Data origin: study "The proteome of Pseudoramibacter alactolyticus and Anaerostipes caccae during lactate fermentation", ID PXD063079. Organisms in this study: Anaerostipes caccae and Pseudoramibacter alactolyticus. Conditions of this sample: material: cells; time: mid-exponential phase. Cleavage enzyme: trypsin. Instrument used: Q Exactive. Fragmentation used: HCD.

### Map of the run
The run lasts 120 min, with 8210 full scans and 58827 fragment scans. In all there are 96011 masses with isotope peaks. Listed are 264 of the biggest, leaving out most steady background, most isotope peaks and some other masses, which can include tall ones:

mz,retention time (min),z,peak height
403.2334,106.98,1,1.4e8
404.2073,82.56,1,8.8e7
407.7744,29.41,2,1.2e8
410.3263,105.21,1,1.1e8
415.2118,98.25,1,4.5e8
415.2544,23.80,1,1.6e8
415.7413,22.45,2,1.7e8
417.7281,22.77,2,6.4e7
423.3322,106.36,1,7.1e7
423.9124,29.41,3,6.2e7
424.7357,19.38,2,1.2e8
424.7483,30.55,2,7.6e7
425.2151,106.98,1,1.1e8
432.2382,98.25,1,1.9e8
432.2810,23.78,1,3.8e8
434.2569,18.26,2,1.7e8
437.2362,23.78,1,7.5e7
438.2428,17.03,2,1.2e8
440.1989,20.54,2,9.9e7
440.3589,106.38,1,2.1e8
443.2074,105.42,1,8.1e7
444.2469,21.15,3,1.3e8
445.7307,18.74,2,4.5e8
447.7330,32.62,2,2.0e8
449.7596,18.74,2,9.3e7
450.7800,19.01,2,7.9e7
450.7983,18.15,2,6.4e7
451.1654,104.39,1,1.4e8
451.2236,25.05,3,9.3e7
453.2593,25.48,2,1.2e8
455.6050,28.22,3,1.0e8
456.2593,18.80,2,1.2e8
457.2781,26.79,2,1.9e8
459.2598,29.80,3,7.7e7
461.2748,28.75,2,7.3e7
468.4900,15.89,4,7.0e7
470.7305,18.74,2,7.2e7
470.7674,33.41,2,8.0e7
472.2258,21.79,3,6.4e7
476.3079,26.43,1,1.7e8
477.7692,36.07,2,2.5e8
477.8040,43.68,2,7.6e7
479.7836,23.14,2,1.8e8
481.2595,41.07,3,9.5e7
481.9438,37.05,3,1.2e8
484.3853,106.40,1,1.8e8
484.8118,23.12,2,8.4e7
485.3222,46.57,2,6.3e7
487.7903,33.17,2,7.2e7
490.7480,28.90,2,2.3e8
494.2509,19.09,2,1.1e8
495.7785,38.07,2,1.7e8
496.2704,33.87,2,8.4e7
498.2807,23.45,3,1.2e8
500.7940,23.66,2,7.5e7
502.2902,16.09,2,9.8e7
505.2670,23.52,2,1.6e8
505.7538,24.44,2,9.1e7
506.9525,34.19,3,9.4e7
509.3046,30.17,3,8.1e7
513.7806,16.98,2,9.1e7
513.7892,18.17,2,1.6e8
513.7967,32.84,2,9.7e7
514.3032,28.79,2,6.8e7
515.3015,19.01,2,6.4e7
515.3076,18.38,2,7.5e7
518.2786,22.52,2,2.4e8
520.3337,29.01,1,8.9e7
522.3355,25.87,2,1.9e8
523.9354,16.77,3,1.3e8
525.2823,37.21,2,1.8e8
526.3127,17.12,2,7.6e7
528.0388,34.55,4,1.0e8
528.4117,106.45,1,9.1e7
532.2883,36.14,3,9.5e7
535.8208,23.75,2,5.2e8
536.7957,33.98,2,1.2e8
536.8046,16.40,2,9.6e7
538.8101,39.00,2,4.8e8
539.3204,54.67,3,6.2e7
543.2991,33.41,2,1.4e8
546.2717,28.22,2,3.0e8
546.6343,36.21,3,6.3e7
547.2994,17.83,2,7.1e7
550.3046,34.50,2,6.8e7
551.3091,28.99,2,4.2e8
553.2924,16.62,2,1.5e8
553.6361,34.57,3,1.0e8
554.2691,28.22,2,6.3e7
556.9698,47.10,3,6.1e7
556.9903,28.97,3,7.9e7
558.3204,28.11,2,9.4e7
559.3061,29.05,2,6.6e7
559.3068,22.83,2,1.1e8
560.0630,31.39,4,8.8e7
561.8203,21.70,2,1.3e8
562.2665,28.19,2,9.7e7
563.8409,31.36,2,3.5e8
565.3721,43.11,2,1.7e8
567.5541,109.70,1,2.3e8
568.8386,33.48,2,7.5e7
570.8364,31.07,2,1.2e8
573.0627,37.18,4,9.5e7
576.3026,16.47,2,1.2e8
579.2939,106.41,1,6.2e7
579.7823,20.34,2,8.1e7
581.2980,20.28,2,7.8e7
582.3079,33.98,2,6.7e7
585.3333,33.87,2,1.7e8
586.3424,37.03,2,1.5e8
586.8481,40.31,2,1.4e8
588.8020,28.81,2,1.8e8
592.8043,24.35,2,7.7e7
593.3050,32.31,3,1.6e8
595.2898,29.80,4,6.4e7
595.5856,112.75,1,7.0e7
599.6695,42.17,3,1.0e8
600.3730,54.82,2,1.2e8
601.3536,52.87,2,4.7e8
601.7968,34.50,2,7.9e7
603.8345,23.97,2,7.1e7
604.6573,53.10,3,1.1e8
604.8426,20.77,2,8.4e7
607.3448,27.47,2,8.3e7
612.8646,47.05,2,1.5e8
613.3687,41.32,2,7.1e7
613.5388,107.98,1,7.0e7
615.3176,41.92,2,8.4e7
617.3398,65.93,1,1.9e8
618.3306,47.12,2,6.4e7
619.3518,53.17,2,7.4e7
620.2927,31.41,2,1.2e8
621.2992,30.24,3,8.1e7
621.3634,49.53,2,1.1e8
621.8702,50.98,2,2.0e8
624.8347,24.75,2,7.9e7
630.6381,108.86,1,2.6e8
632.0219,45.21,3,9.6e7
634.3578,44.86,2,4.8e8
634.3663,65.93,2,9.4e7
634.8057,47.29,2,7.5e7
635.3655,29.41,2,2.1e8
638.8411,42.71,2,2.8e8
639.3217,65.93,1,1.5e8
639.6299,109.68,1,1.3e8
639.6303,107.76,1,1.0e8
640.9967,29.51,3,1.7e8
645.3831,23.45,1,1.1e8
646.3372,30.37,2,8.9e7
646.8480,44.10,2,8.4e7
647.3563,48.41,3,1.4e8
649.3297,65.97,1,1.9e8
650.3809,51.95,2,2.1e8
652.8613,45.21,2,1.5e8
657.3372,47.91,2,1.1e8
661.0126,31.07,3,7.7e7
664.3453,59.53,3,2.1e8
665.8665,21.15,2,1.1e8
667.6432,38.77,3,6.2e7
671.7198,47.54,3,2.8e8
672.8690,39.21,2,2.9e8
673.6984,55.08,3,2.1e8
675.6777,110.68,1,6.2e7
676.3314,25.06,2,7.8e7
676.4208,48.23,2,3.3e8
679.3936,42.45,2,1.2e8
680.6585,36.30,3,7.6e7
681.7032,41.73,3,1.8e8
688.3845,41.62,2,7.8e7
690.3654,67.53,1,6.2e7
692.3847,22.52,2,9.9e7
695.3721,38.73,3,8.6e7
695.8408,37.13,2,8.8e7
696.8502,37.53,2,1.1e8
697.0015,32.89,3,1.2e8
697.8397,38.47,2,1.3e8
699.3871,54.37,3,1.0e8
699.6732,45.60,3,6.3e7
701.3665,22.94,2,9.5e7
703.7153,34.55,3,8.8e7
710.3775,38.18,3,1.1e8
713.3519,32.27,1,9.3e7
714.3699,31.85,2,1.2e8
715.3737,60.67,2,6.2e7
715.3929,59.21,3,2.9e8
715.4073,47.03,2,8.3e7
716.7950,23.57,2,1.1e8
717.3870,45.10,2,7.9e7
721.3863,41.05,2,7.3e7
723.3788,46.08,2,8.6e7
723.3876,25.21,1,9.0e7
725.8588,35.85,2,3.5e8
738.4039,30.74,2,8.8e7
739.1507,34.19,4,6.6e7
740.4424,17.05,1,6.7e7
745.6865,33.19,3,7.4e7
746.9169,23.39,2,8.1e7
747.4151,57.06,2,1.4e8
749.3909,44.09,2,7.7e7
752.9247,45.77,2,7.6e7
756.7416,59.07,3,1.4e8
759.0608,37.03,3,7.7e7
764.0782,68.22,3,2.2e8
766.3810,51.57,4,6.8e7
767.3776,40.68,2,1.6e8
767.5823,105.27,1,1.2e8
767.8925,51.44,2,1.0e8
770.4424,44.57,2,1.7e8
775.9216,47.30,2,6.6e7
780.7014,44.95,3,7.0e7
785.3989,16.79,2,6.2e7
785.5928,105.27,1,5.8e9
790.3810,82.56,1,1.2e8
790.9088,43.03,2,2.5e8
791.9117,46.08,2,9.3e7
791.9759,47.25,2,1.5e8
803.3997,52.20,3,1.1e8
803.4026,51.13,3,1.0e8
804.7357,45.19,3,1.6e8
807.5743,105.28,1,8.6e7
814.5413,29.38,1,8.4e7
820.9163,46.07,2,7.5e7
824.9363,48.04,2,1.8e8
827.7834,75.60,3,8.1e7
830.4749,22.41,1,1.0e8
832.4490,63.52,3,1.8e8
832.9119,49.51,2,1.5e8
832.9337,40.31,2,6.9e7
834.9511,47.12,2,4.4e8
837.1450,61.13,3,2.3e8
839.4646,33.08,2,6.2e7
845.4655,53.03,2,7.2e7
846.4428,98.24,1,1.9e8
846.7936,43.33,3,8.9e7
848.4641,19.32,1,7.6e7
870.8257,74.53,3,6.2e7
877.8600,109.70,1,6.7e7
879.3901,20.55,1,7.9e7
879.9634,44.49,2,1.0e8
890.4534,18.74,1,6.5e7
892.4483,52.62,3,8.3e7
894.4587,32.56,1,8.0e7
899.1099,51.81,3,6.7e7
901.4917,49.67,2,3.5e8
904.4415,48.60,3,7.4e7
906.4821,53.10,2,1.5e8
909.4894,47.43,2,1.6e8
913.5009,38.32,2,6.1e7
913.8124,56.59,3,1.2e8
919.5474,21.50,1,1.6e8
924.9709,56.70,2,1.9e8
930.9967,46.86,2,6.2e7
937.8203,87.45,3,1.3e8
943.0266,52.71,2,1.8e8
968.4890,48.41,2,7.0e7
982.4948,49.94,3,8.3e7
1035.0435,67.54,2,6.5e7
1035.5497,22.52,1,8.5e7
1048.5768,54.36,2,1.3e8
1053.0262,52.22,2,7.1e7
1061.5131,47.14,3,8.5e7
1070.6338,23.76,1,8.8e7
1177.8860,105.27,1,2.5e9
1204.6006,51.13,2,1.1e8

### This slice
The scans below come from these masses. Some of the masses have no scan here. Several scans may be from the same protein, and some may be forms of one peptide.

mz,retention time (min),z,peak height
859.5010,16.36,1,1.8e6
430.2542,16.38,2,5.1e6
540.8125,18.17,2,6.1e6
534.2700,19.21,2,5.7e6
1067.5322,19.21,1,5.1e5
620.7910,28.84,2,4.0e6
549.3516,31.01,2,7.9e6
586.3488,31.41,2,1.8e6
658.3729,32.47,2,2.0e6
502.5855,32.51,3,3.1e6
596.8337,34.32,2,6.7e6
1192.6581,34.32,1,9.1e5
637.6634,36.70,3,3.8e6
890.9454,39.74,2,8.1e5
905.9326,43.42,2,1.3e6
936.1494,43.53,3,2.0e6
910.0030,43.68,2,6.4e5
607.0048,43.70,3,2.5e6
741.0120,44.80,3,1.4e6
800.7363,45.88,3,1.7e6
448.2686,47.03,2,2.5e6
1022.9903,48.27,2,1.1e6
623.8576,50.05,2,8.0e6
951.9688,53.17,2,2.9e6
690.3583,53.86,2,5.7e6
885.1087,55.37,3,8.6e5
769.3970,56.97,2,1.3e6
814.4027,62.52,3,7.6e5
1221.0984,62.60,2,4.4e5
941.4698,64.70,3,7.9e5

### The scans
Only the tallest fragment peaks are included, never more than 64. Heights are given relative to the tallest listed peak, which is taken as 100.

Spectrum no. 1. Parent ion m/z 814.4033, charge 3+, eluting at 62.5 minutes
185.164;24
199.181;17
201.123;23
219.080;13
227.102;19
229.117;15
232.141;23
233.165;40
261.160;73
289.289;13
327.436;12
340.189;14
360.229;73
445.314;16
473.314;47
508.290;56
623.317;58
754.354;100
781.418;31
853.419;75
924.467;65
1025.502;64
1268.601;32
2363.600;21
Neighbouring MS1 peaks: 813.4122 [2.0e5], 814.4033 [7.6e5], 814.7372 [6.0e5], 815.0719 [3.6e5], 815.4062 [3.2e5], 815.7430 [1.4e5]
Assigned peaks: y2 at 232.141, a2 at 233.165, b2 at 261.160, b3 at 360.229, b4 at 473.314, y4 at 508.290, y5 at 623.317, y6 at 754.354, y7 at 853.419, y8 at 924.467, y9 at 1025.502, y11 at 1268.601
Likeliest peptide: FIVIIGPC(cam)SADNETAVMDYLGR
Confidence: very high
Runners-up: n/a
From: Phospho-2-dehydro-3-deoxyheptonate aldolase (ANACAC_00937, B0MBZ4, Anaerostipes caccae)

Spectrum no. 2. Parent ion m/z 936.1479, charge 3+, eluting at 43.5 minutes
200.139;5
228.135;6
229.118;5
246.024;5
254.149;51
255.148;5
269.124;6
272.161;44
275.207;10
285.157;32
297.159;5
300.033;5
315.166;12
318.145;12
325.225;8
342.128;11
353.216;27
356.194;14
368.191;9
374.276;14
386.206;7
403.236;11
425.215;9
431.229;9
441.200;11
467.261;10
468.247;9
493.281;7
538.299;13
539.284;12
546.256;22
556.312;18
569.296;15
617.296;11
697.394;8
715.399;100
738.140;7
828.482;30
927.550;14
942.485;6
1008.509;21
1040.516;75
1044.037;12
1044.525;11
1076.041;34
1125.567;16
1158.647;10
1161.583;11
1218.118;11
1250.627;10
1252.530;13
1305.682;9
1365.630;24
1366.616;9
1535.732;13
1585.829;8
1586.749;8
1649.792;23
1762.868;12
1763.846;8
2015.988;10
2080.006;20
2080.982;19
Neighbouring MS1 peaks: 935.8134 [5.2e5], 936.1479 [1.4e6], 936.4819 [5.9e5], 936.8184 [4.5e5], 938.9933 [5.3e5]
Assigned peaks: ID internal at 229.118, b3-H2O at 254.149, b3 at 272.161, y2 at 275.207, VNA internal at 285.157, TVN internal at 315.166, PGY internal at 318.145, PED internal at 342.128, b4-H2O at 353.216, NAVA internal at 356.194, y3 at 374.276, TVNA internal at 386.206, PGYI internal at 431.229, PEDV internal at 441.200, b5-H2O at 467.261, b5-NH3 at 468.247, b6-H2O at 538.299, b6-NH3 at 539.284, PGYID internal at 546.256, b6 at 556.312, PEDVK internal at 569.296, y6-H2O at 697.394, y6 at 715.399, y7 at 828.482, y8 at 927.550, y18-CH4SO²⁺ at 1008.509, y18²⁺ at 1040.516, y19-CH4SO²⁺ at 1044.037, y19²⁺ at 1076.041, y20²⁺ at 1125.567, y22²⁺ at 1218.118, y14 at 1649.792, y15 at 1762.868, y18 at 2080.006
Likeliest peptide: GITVNAVAPGYIDTEM(ox)TEVLPEDVKK as its M+1 isotope
Confidence: high
Runners-up: n/a
From: 3-oxoacyl-[acyl-carrier-protein] reductase (fabG, B0MI41, Anaerostipes caccae)

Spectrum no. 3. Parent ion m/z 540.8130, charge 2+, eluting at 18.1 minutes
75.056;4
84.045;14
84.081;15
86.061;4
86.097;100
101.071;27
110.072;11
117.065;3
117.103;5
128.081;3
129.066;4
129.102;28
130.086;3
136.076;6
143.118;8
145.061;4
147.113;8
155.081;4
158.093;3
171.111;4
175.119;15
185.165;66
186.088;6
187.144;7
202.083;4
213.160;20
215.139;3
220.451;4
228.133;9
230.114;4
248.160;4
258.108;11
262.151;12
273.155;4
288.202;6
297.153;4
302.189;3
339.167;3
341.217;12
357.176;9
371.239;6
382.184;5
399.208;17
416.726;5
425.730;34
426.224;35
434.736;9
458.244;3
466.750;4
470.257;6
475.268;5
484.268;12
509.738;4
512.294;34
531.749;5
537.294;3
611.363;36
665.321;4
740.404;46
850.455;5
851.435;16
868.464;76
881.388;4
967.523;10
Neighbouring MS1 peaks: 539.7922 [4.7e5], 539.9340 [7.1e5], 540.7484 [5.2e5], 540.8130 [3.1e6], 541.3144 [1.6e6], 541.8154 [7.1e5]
Assigned peaks: Imm-E-H2O at 84.045, Imm-L/I at 86.097, Imm-Q at 101.071, Imm-H at 110.072, y1-NH3 at 158.093, y1 at 175.119, a2 at 185.165, b2 at 213.160, VQ internal at 228.133, QE-CO internal at 230.114, QE internal at 258.108, y2 at 262.151, VQE-H2O internal at 339.167, b3 at 341.217, VQE internal at 357.176, y3-NH3 at 382.184, y3 at 399.208, y7-H2O²⁺ at 425.730, y7-NH3²⁺ at 426.224, y7²⁺ at 434.736, b4 at 470.257, y8-H2O²⁺ at 475.268, y8²⁺ at 484.268, y4 at 512.294, y5 at 611.363, y6 at 740.404, y7-H2O at 850.455, y7-NH3 at 851.435, y7 at 868.464, y8 at 967.523
Likeliest peptide: IVQEVLHSR
Confidence: very high
Runners-up: n/a
From: Phospho-2-dehydro-3-deoxyheptonate aldolase (ANACAC_00937, B0MBZ4, Anaerostipes caccae)

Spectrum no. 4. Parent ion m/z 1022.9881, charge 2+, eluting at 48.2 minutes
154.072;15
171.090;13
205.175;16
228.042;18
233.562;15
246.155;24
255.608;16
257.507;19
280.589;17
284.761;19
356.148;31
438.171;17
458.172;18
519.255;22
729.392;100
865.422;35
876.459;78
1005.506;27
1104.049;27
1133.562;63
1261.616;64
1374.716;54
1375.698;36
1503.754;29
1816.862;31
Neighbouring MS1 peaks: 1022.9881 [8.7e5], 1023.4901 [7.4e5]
Assigned peaks: y2 at 246.155, PEE internal at 356.148, y5 at 519.255, y7 at 729.392, y15²⁺ at 865.422, y8 at 876.459, y9 at 1005.506, y10 at 1133.562, y11 at 1261.616, y12 at 1374.716, y13 at 1503.754, y16 at 1816.862
Likeliest peptide: MPSPEELQQEFPLSGEAR
Confidence: very high
Runners-up: n/a
From: Phospho-2-dehydro-3-deoxyheptonate aldolase (ANACAC_00937, B0MBZ4, Anaerostipes caccae)

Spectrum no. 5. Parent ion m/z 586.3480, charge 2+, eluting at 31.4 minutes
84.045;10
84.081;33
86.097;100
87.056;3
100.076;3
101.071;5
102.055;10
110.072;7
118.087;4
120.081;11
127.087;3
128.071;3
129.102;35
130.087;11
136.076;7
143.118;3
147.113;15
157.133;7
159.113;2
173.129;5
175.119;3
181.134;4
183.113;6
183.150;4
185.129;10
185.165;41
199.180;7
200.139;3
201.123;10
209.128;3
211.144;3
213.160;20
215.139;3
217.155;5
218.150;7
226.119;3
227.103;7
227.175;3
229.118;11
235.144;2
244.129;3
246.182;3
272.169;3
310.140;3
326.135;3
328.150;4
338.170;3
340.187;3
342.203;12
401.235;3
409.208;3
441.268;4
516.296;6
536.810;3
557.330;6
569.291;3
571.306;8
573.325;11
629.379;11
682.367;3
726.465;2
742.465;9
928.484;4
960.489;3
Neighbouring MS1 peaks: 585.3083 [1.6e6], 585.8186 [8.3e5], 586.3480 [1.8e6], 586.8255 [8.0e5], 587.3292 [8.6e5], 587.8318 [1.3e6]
Assigned peaks: Imm-K-NH3 at 84.081, Imm-L/I at 86.097, a2 at 159.113, y1 at 175.119, y2 at 272.169, y4 at 516.296, y9²⁺ at 536.810, y5 at 629.379, y6 at 742.465
Likeliest peptide: VSDKLLMIPR
Confidence: very high
Runners-up: n/a
From: Phospho-2-dehydro-3-deoxyheptonate aldolase (ANACAC_00937, B0MBZ4, Anaerostipes caccae)

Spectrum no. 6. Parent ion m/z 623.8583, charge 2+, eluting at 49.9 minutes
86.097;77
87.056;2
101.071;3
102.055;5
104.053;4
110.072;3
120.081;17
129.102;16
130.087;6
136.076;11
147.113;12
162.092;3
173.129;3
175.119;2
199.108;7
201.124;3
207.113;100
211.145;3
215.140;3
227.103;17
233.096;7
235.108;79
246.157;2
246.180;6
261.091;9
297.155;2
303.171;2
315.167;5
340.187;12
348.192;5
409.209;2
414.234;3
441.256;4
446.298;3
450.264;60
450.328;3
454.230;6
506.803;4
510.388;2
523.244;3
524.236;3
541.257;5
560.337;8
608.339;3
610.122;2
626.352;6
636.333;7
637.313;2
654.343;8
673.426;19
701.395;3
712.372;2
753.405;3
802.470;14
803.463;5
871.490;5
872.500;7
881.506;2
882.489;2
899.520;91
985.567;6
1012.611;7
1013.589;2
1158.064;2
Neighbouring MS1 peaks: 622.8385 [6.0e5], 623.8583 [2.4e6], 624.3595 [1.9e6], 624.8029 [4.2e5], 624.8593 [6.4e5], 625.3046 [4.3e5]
Assigned peaks: Imm-L/I at 86.097, Imm-N at 87.056, Imm-E at 102.055, Imm-F at 120.081, y1-H2O at 129.102, y1-NH3 at 130.087, y1 at 147.113, SL-CO internal at 173.129, PE-CO internal at 199.108, SL internal at 201.124, a2 at 207.113, LP internal at 211.145, PE internal at 227.103, b2 at 235.108, y2 at 246.180, INS-H2O internal at 297.155, INS internal at 315.167, LPE internal at 340.187, b3 at 348.192, NSLV internal at 414.234, y8-H2O²⁺ at 441.256, y4 at 446.298, y8²⁺ at 450.264, PEIN internal at 454.230, y9²⁺ at 506.803, y5 at 560.337, PEINSL internal at 654.343, y6 at 673.426, y7 at 802.470, y8-H2O at 881.506, y8-NH3 at 882.489, y8 at 899.520, y9 at 1012.611
Likeliest peptide: SFLPEINSLVK
Confidence: very high
Runners-up: n/a
From: Phospho-2-dehydro-3-deoxyheptonate aldolase (ANACAC_00937, B0MBZ4, Anaerostipes caccae)

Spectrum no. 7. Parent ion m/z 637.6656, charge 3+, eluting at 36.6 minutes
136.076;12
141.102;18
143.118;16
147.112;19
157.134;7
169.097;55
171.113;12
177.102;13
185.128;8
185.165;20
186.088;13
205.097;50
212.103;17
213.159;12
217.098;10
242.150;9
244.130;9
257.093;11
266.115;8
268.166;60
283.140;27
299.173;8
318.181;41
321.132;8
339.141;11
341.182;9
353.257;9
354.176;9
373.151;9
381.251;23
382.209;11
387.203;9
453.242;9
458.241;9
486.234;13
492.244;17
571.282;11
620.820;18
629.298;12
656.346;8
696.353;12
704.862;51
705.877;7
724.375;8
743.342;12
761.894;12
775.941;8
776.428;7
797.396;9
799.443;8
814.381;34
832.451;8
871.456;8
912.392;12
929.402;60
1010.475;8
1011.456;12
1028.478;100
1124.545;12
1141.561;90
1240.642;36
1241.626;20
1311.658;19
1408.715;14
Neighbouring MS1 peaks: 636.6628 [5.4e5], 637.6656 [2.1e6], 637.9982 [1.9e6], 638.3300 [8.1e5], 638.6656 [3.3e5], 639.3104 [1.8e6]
Assigned peaks: PA-CO internal at 141.102, GL-CO internal at 143.118, y1 at 147.112, LA-CO internal at 157.134, PA internal at 169.097, GL internal at 171.113, a2 at 177.102, LA internal at 185.128, VI-CO internal at 185.165, AN internal at 186.088, b2 at 205.097, NP internal at 212.103, VI internal at 213.159, GLA internal at 242.150, PAV internal at 268.166, ANP internal at 283.140, LAN internal at 299.173, b3 at 318.181, NHS-H2O internal at 321.132, NHS internal at 339.141, ANPA internal at 354.176, PAVI internal at 381.251, NPAV internal at 382.209, y4-H2O at 387.203, b5-NH3 at 486.234, y5 at 492.244, y11²⁺ at 571.282, y12²⁺ at 620.820, y6 at 629.298, y13²⁺ at 656.346, y14-NH3²⁺ at 696.353, y14²⁺ at 704.862, y7 at 743.342, y15²⁺ at 761.894, y16²⁺ at 797.396, y8 at 814.381, y9-NH3 at 912.392, y9 at 929.402, y10-H2O at 1010.475, y10-NH3 at 1011.456, y10 at 1028.478, y11-NH3 at 1124.545, y11 at 1141.561, y12 at 1240.642, y13 at 1311.658, y14 at 1408.715
Likeliest peptide: FGLANPAVIVDANHSNSGK
Confidence: very high
Runners-up: n/a
From: Phospho-2-dehydro-3-deoxyheptonate aldolase (ANACAC_00937, B0MBZ4, Anaerostipes caccae)

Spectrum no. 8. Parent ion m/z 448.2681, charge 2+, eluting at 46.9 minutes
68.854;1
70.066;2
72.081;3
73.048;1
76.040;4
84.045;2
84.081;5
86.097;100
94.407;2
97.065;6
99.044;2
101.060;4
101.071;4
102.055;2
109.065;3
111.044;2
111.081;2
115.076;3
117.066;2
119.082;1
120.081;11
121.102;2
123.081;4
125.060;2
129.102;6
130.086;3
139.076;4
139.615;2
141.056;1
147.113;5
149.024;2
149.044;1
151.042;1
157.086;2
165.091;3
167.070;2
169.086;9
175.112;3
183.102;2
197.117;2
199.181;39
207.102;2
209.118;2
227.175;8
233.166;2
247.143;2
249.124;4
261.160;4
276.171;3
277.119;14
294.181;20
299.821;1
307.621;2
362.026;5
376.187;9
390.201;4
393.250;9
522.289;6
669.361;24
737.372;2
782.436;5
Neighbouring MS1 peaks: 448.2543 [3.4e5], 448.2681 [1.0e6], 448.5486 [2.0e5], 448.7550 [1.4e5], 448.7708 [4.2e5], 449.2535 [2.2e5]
Assigned peaks: Imm-V at 72.081, Imm-E-H2O at 84.045, Imm-K-NH3 at 84.081, Imm-L/I at 86.097, Imm-E at 102.055, Imm-F at 120.081, y1-H2O at 129.102, y1-NH3 at 130.086, y1 at 147.113, a2 at 199.181, b2 at 227.175, LF-CO internal at 233.166, VF internal at 247.143, FE-CO internal at 249.124, LF internal at 261.160, y2-H2O at 276.171, FE internal at 277.119, y2 at 294.181, FEV internal at 376.187, LFE internal at 390.201, y3 at 393.250, y4 at 522.289, y5 at 669.361, y6 at 782.436
Likeliest peptide: LLFEVFK
Confidence: very high
Runners-up: n/a
From: L-fucose isomerase C-terminal domain-containing protein (ANACAC_02791, B0MGS2, Anaerostipes caccae)

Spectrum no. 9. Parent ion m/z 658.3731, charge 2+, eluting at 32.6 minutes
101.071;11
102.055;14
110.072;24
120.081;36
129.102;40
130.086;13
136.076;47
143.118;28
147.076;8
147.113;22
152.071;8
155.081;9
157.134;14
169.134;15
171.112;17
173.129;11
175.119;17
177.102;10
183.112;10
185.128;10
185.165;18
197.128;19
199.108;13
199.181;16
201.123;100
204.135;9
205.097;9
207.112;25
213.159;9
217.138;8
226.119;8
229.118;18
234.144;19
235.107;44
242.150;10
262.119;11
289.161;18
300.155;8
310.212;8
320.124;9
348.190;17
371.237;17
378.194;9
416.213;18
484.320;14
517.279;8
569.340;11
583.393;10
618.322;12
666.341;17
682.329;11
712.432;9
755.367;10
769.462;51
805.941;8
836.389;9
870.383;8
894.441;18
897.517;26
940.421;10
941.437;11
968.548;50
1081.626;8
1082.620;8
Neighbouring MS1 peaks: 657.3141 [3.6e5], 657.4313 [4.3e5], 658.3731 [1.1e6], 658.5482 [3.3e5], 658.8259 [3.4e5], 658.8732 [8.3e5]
Assigned peaks: Imm-Q at 101.071, Imm-E at 102.055, Imm-Y at 136.076, y1 at 175.119, a2 at 207.112, b2 at 235.107, VLP internal at 310.212, b3 at 348.190, y3 at 371.237, y4 at 484.320, y5 at 583.393, y6 at 712.432, y7 at 769.462, y8 at 897.517, y9 at 968.548, y10 at 1081.626, y10 M+1 at 1082.620
Likeliest peptide: AYIAQGEVLPVR
Confidence: very high
Runners-up: n/a
From: L-fucose isomerase C-terminal domain-containing protein (ANACAC_02791, B0MGS2, Anaerostipes caccae)

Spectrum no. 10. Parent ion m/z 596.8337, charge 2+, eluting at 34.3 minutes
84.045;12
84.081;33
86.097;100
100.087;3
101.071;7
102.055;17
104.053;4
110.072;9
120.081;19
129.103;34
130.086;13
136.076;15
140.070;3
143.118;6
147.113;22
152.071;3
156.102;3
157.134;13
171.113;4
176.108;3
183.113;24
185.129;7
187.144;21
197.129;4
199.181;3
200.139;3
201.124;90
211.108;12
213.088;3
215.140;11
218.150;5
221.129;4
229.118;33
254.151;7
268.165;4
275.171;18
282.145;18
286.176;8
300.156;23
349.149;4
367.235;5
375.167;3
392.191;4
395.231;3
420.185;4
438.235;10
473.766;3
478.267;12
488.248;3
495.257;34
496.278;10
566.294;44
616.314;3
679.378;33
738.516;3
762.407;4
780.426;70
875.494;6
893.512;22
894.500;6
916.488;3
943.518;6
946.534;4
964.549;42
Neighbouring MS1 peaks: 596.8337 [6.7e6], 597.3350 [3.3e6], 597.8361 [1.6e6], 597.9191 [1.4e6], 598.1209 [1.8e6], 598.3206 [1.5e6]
Assigned peaks: Imm-E-H2O at 84.045, Imm-K-NH3 at 84.081, Imm-L/I at 86.097, a1 at 102.055, y1-H2O at 129.103, y1-NH3 at 130.086, Imm-Y at 136.076, VA-CO internal at 143.118, y1 at 147.113, AL-CO internal at 157.134, VA internal at 171.113, AL internal at 185.129, LT-CO internal at 187.144, LT-H2O internal at 197.129, y2-H2O at 200.139, a2 at 201.124, b2-H2O at 211.108, LT internal at 215.140, y2 at 218.150, b2 at 229.118, ALT-H2O internal at 268.165, y3 at 275.171, b3-H2O at 282.145, ALT internal at 286.176, b3 at 300.156, AGYG internal at 349.149, b4-H2O at 395.231, y4 at 438.235, y5 at 495.257, b5-H2O at 496.278, y6 at 566.294, y7 at 679.378, y8 at 780.426, y9-H2O at 875.494, y9 at 893.512, y10-H2O at 946.534, y10 at 964.549
Likeliest peptide: EVALTLAGYGAK
Confidence: very high
Runners-up: n/a
From: 3-oxoacyl-[acyl-carrier-protein] reductase (fabG, B0MI41, Anaerostipes caccae)

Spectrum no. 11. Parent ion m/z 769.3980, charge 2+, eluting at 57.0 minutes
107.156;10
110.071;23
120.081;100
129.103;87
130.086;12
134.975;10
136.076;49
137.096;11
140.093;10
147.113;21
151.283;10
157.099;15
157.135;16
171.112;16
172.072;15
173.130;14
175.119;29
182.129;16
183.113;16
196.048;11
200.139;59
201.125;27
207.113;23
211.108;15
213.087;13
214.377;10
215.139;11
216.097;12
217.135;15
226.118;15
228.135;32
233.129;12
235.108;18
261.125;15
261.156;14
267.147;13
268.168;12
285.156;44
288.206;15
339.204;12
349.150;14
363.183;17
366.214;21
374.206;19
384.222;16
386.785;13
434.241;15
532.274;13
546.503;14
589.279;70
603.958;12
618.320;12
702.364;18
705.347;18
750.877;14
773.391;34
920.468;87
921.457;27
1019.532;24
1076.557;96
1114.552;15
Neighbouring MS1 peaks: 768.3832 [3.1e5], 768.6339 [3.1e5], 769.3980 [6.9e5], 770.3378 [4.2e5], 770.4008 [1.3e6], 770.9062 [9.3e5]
Assigned peaks: Imm-F at 120.081, y1 at 175.119, a2 at 207.113, GGI internal at 228.135, b2 at 235.108, GGIG internal at 285.156, b4 at 349.150, y3 at 363.183, y5 at 589.279, b7 at 618.320, y6 at 702.364, y7 at 773.391, y8 at 920.468, y9 at 1019.532, y10 at 1076.557
Likeliest peptide: SFGGIGVFAIPEMGR
Confidence: very high
Runners-up: n/a
From: L-fucose isomerase C-terminal domain-containing protein (ANACAC_02791, B0MGS2, Anaerostipes caccae)

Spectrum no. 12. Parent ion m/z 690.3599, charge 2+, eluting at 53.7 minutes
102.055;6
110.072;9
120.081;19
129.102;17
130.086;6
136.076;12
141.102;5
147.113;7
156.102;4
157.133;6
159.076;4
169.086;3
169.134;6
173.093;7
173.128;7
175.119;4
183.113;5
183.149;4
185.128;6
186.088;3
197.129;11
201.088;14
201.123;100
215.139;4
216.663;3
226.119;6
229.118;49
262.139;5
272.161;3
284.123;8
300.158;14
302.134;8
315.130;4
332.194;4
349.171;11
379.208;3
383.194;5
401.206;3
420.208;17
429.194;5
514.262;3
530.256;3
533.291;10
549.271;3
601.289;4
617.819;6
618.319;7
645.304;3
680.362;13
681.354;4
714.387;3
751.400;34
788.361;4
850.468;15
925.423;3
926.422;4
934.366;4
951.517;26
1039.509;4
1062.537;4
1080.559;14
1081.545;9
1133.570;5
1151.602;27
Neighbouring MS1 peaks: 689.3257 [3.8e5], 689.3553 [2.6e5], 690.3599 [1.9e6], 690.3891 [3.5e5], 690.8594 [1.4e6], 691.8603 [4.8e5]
Assigned peaks: Imm-E at 102.055, Imm-F at 120.081, y1-H2O at 129.102, y1-NH3 at 130.086, y1 at 147.113, IA-CO internal at 157.133, AS internal at 159.076, AE-CO internal at 173.093, IA internal at 185.128, AE internal at 201.088, a2 at 201.123, b2 at 229.118, y2 at 262.139, a3 at 272.161, AET-H2O internal at 284.123, b3 at 300.158, AET internal at 302.134, AFL internal at 332.194, y3 at 349.171, a4 at 401.206, y4 at 420.208, b4 at 429.194, y5 at 533.291, y6 at 680.362, prec-H2O²⁺ at 681.354, y7 at 751.400, y8 at 850.468, y9 at 951.517, y10-H2O at 1062.537, y10 at 1080.559, y11-H2O at 1133.570, y11 at 1151.602
Likeliest peptide: DIAETVAFLASDK
Confidence: very high
Runners-up: n/a
From: 3-oxoacyl-[acyl-carrier-protein] reductase (fabG, B0MI41, Anaerostipes caccae)

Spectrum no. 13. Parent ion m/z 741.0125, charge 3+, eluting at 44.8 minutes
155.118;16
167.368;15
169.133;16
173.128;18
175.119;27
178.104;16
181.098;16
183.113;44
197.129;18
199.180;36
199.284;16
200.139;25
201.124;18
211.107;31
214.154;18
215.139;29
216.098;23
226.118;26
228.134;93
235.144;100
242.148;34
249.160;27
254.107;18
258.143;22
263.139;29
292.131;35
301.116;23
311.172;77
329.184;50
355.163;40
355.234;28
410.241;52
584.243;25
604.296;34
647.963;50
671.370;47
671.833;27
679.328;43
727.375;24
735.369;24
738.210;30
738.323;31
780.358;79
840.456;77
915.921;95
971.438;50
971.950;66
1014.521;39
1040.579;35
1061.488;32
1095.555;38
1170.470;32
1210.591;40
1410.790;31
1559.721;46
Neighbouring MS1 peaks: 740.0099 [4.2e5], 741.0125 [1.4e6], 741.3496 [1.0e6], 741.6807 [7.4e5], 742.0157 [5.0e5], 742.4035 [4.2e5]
Assigned peaks: a2 at 235.144, ASV internal at 258.143, b2 at 263.139, QGD internal at 301.116, AKE-H2O internal at 311.172, AKE internal at 329.184, y12²⁺ at 679.328, y14²⁺ at 780.358, y17²⁺ at 915.921, y18-NH3²⁺ at 971.438, y19²⁺ at 1061.488, y10 at 1095.555, y11 at 1210.591, y14 at 1559.721
Likeliest peptide: VYQGDVSDFDTAKEMMASVK
Confidence: high
Runners-up: n/a
From: 3-oxoacyl-[acyl-carrier-protein] reductase (fabG, B0MI41, Anaerostipes caccae)

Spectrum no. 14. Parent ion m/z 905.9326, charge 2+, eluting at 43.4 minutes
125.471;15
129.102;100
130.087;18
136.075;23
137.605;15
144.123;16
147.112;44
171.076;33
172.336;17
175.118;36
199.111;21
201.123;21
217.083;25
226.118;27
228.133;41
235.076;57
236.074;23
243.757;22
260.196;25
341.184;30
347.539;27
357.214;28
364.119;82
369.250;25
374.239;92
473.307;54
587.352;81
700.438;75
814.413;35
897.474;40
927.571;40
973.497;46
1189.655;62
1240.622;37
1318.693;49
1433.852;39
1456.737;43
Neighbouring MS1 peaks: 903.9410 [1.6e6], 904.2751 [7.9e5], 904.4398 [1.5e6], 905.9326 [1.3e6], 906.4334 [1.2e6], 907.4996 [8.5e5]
Assigned peaks: y1-H2O at 129.102, y1-NH3 at 130.087, y1 at 147.112, b2-CH4SO at 171.076, SE internal at 217.083, QV internal at 228.133, b2 at 235.076, y2 at 260.196, y3-NH3 at 357.214, b3 at 364.119, y3 at 374.239, y4 at 473.307, y5 at 587.352, y6 at 700.438, y8 at 927.571, y10 at 1189.655, y11 at 1318.693
Likeliest peptide: M(ox)SEEEFDQVINVNLK
Confidence: very high
Runners-up: n/a
From: 3-oxoacyl-[acyl-carrier-protein] reductase (fabG, B0MI41, Anaerostipes caccae)

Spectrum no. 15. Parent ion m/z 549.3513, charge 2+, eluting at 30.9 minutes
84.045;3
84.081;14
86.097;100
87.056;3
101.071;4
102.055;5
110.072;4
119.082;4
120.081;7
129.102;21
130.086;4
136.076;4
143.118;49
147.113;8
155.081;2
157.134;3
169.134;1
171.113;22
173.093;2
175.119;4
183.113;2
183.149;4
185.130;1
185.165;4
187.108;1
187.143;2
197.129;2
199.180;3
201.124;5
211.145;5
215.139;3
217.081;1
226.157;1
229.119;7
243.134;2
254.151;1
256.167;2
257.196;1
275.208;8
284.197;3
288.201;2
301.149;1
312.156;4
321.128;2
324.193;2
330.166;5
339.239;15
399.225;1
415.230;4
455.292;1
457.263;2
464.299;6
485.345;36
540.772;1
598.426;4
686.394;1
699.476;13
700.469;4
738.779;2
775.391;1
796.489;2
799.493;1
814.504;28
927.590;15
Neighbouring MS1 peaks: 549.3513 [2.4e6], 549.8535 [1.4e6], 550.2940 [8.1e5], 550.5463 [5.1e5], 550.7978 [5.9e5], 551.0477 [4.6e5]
Assigned peaks: Imm-K-NH3 at 84.081, Imm-L/I at 86.097, y1-H2O at 129.102, y1-NH3 at 130.086, a2 at 143.118, y1 at 147.113, b2 at 171.113, IP-CO internal at 183.149, TI-CO internal at 187.143, TI-H2O internal at 197.129, ID-CO internal at 201.124, IP internal at 211.145, TI internal at 215.139, DT internal at 217.081, ID internal at 229.119, y2-H2O at 257.196, y2 at 275.208, b3 at 284.197, IDT-H2O internal at 312.156, IDT internal at 330.166, PLK internal at 339.239, b4 at 399.225, y8-H2O²⁺ at 455.292, y8²⁺ at 464.299, y4 at 485.345, y5 at 598.426, y6 at 699.476, y7-H2O at 796.489, y7 at 814.504, y8 at 927.590
Likeliest peptide: GIIDTIPLKK
Confidence: very high
Runners-up: n/a
From: 3-oxoacyl-[acyl-carrier-protein] reductase (fabG, B0MI41, Anaerostipes caccae)

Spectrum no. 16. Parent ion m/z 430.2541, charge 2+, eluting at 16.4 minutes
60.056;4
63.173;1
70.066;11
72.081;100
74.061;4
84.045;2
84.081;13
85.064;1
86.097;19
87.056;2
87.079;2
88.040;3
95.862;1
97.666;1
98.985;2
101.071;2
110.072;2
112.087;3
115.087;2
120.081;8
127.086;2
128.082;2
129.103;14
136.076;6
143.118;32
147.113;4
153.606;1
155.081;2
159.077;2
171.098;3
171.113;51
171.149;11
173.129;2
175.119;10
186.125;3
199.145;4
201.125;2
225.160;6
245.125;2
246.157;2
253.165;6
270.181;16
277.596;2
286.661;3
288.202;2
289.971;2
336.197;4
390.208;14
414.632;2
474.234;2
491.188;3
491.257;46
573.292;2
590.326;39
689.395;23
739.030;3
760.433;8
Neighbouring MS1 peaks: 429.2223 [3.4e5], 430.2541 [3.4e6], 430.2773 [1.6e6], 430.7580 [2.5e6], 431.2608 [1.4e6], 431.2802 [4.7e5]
Assigned peaks: Imm-V at 72.081, Imm-T at 74.061, Imm-R-NH3 at 112.087, a2 at 143.118, TG internal at 159.077, b2 at 171.113, VV-CO internal at 171.149, VT-CO internal at 173.129, y1 at 175.119, VV internal at 199.145, VT internal at 201.125, y2-NH3 at 245.125, b3 at 270.181, y6-H2O²⁺ at 286.661, y7-H2O²⁺ at 336.197, y4 at 390.208, y5-NH3 at 474.234, y5 at 491.257, y6 at 590.326, y7 at 689.395, y8 at 760.433
Likeliest peptide: VAVVTGASR
Confidence: very high
Runners-up: n/a
From: 3-oxoacyl-[acyl-carrier-protein] reductase (fabG, B0MI41, Anaerostipes caccae)

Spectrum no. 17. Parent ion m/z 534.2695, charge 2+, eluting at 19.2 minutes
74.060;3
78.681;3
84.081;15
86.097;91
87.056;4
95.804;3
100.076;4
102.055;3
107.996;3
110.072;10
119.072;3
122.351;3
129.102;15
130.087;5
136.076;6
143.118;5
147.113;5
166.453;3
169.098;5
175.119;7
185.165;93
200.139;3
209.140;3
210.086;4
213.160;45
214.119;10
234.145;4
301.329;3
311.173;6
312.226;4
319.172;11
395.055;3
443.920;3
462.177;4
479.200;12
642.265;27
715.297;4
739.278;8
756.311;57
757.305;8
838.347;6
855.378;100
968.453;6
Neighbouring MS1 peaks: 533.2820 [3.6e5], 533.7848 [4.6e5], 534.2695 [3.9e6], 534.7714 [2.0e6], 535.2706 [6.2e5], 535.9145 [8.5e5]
Assigned peaks: Imm-L/I at 86.097, Imm-N at 87.056, Imm-Y at 136.076, y1 at 175.119, a2 at 185.165, b2 at 213.160, VN internal at 214.119, b3 at 312.226, y3 at 319.172, y4-NH3 at 462.177, y4 at 479.200, y5 at 642.265, y6-NH3 at 739.278, y6 at 756.311, y7-NH3 at 838.347, y7 at 855.378, y8 at 968.453
Likeliest peptide: VIVNYC(cam)GSR
Confidence: very high
Runners-up: n/a
From: 3-oxoacyl-[acyl-carrier-protein] reductase (fabG, B0MI41, Anaerostipes caccae)

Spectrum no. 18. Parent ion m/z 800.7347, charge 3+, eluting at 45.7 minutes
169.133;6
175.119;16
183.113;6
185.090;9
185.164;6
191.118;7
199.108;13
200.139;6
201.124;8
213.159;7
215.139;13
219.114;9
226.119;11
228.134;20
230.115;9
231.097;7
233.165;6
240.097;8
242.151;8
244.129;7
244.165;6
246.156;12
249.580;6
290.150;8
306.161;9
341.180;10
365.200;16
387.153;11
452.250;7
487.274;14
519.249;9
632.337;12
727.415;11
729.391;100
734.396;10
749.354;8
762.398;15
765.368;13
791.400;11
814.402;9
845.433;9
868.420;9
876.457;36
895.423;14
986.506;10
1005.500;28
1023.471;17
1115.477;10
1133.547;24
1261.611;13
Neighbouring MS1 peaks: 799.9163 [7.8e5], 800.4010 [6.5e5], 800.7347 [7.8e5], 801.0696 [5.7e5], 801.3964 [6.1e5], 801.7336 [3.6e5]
Compared with scan 4, this peptide measures about 355.22 Da heavier. Shared peaks include that scan's y2, y5, y7, y8, y9, y10 and y11.
Assigned peaks: y1 at 175.119, LS-H2O internal at 183.113, PS internal at 185.090, a2 at 200.139, LS internal at 201.124, b2 at 228.134, LQ internal at 242.151, y2 at 246.156, y7²⁺ at 365.200, b4 at 487.274, y5 at 519.249, y6 at 632.337, y7 at 729.391, y8 at 876.457, y9 at 1005.500, y10 at 1133.547, y11 at 1261.611
Likeliest peptide: INKMPSPEELQQEFPLSGEAR
Confidence: very high
Runners-up: n/a
From: Phospho-2-dehydro-3-deoxyheptonate aldolase (ANACAC_00937, B0MBZ4, Anaerostipes caccae)

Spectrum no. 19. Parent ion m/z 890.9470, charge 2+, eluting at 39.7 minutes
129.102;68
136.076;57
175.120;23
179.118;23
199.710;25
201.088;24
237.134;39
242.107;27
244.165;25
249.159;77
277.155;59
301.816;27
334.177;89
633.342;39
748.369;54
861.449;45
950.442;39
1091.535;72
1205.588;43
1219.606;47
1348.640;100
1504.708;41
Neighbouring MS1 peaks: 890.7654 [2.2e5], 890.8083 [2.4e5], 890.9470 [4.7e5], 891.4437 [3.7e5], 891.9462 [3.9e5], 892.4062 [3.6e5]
Assigned peaks: y1-H2O at 129.102, Imm-Y at 136.076, y2 at 244.165, a2 at 249.159, b2 at 277.155, b3 at 334.177, y5 at 633.342, y6 at 748.369, y7 at 861.449, y9 at 1091.535, y10 at 1219.606, y11 at 1348.640, y13 at 1504.708
Likeliest peptide: YLGVEQTELDFNQPK
Confidence: very high
Runners-up: n/a
From: L-fucose isomerase C-terminal domain-containing protein (ANACAC_02791, B0MGS2, Anaerostipes caccae)

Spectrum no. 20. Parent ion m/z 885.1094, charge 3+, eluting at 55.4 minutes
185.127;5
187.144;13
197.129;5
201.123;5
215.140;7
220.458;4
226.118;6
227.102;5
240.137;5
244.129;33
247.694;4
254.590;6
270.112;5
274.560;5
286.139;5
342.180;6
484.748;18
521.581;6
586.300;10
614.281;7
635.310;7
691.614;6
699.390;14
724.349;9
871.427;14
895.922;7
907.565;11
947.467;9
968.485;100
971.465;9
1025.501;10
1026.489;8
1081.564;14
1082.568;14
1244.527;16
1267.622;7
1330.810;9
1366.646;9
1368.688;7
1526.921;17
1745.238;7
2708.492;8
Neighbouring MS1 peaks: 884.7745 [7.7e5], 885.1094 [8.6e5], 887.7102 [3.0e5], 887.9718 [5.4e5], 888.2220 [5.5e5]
Assigned peaks: a2 at 187.144, b2-H2O at 197.129, b2 at 215.140, PE internal at 227.102, GDI internal at 286.139, y8²⁺ at 484.748, y4 at 586.300, y5 at 699.390, y7 at 871.427, y8 at 968.485, b10-H2O at 1026.489, y9 at 1081.564, y9 M+1 at 1082.568, y23-NH3²⁺ at 1267.622
Likeliest peptide: TLPEESTQGTLEGDIIPGDITFYR as its M+1 isotope
Confidence: high
Runners-up: n/a
From: L-fucose isomerase C-terminal domain-containing protein (ANACAC_02791, B0MGS2, Anaerostipes caccae)

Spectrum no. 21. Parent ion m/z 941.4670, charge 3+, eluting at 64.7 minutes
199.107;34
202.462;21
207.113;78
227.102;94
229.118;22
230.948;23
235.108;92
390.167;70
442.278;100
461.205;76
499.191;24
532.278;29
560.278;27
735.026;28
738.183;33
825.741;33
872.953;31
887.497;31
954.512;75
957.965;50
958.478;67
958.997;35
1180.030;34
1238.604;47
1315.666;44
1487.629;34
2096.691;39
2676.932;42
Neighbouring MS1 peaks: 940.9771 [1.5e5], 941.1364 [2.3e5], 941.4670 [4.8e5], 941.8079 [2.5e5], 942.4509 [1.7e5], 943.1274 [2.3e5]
Assigned peaks: a2 at 207.113, b2 at 235.108, PEY internal at 390.167, y4 at 442.278, PEYA internal at 461.205, y8 at 954.512, y18²⁺ at 957.965
Likeliest peptide: AYIPEYAVGTAGEVADM(ox)IHEFVPVAR as its M+1 isotope
Confidence: low
Runners-up: n/a
From: L-fucose isomerase C-terminal domain-containing protein (ANACAC_02791, B0MGS2, Anaerostipes caccae), if the peptide is right

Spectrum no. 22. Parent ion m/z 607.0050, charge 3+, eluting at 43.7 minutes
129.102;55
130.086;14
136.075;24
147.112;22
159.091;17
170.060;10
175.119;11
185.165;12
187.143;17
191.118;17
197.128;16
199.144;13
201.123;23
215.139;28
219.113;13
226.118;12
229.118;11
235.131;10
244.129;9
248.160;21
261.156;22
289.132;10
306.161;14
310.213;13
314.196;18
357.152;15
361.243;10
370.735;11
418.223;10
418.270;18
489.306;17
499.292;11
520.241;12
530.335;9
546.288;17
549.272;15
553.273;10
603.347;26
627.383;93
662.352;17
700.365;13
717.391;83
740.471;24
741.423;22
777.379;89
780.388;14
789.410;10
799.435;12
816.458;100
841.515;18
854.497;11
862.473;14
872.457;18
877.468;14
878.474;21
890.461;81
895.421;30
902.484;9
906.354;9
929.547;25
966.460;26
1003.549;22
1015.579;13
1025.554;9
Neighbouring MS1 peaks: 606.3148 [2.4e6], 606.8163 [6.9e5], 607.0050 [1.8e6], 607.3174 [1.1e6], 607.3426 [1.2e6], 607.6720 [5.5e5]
Assigned peaks: y1-H2O at 129.102, y1-NH3 at 130.086, y1 at 147.112, IT-CO internal at 187.143, IT-H2O internal at 197.128, y4-NH3²⁺ at 201.123, IT internal at 215.139, ID internal at 229.118, y2 at 248.160, NNAG internal at 357.152, y3 at 361.243, y4 at 418.270, y5 at 489.306, b5 at 549.272, y6 at 603.347, b6 at 662.352, y7-NH3 at 700.365, y7 at 717.391, b7 at 777.379, y8-NH3 at 799.435, y8 at 816.458, a8 at 862.473, b8-H2O at 872.457, b8 at 890.461, y9 at 929.547, b9 at 1003.549
Likeliest peptide: KEFGSIDILVNNAGITK
Confidence: very high
Runners-up: n/a
From: 3-oxoacyl-[acyl-carrier-protein] reductase (fabG, B0MI41, Anaerostipes caccae)

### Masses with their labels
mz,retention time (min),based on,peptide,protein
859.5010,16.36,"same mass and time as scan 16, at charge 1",VAVVTGASR,fabG
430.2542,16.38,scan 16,VAVVTGASR,fabG
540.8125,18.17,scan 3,IVQEVLHSR,Phospho-2-dehydro-3-deoxyheptonate aldolase (B0MBZ4)
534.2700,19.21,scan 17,VIVNYC(cam)GSR,fabG
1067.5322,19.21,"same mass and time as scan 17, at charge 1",VIVNYC(cam)GSR,fabG
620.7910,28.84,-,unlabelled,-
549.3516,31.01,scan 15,GIIDTIPLKK,fabG
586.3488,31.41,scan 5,VSDKLLMIPR,Phospho-2-dehydro-3-deoxyheptonate aldolase (B0MBZ4)
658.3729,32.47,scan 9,AYIAQGEVLPVR,L-fucose isomerase C-terminal domain-containing protein (B0MGS2)
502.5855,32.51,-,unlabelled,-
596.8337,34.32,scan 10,EVALTLAGYGAK,fabG
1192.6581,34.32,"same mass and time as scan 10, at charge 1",EVALTLAGYGAK,fabG
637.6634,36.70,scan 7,FGLANPAVIVDANHSNSGK,Phospho-2-dehydro-3-deoxyheptonate aldolase (B0MBZ4)
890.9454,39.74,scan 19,YLGVEQTELDFNQPK,L-fucose isomerase C-terminal domain-containing protein (B0MGS2)
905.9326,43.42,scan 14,M(ox)SEEEFDQVINVNLK,fabG
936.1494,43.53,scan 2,GITVNAVAPGYIDTEM(ox)TEVLPEDVKK as its M+1 isotope,fabG
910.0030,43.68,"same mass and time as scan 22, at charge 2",KEFGSIDILVNNAGITK,fabG
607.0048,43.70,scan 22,KEFGSIDILVNNAGITK,fabG
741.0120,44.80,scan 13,VYQGDVSDFDTAKEMMASVK,fabG
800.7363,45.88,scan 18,INKMPSPEELQQEFPLSGEAR,Phospho-2-dehydro-3-deoxyheptonate aldolase (B0MBZ4)
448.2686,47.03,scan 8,LLFEVFK,L-fucose isomerase C-terminal domain-containing protein (B0MGS2)
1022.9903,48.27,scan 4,MPSPEELQQEFPLSGEAR,Phospho-2-dehydro-3-deoxyheptonate aldolase (B0MBZ4)
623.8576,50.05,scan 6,SFLPEINSLVK,Phospho-2-dehydro-3-deoxyheptonate aldolase (B0MBZ4)
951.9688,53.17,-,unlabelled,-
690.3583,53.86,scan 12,DIAETVAFLASDK,fabG
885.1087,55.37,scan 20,TLPEESTQGTLEGDIIPGDITFYR as its M+1 isotope,L-fucose isomerase C-terminal domain-containing protein (B0MGS2)
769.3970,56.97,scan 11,SFGGIGVFAIPEMGR,L-fucose isomerase C-terminal domain-containing protein (B0MGS2)
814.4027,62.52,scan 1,FIVIIGPC(cam)SADNETAVMDYLGR,Phospho-2-dehydro-3-deoxyheptonate aldolase (B0MBZ4)
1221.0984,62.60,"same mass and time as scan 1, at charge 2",FIVIIGPC(cam)SADNETAVMDYLGR,Phospho-2-dehydro-3-deoxyheptonate aldolase (B0MBZ4)
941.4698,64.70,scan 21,AYIPEYAVGTAGEVADM(ox)IHEFVPVAR as its M+1 isotope (uncertain),"L-fucose isomerase C-terminal domain-containing protein (B0MGS2), if the peptide is right"

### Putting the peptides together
- Scans 1, 3, 4, 5, 6, 7 and 18: 7 peptides of Phospho-2-dehydro-3-deoxyheptonate aldolase (ANACAC_00937, B0MBZ4, Anaerostipes caccae). These scans cover residues 6-26, 47-68, 76-85, 252-270 and 278-297 of its 342 residues.
- Scans 2, 10, 12, 13, 14, 15, 16, 17 and 22: 9 peptides of 3-oxoacyl-[acyl-carrier-protein] reductase (fabG, B0MI41, Anaerostipes caccae). These scans cover residues 6-14, 19-39, 58-94, 101-115, 176-211 and 217-229 of its 246 residues.
- Scans 8, 9, 11, 19 and 20: 5 peptides of L-fucose isomerase C-terminal domain-containing protein (ANACAC_02791, B0MGS2, Anaerostipes caccae). These scans cover residues 372-395, 406-417, 420-434 and 459-480 of its 491 residues. Scan 21 may belong here too.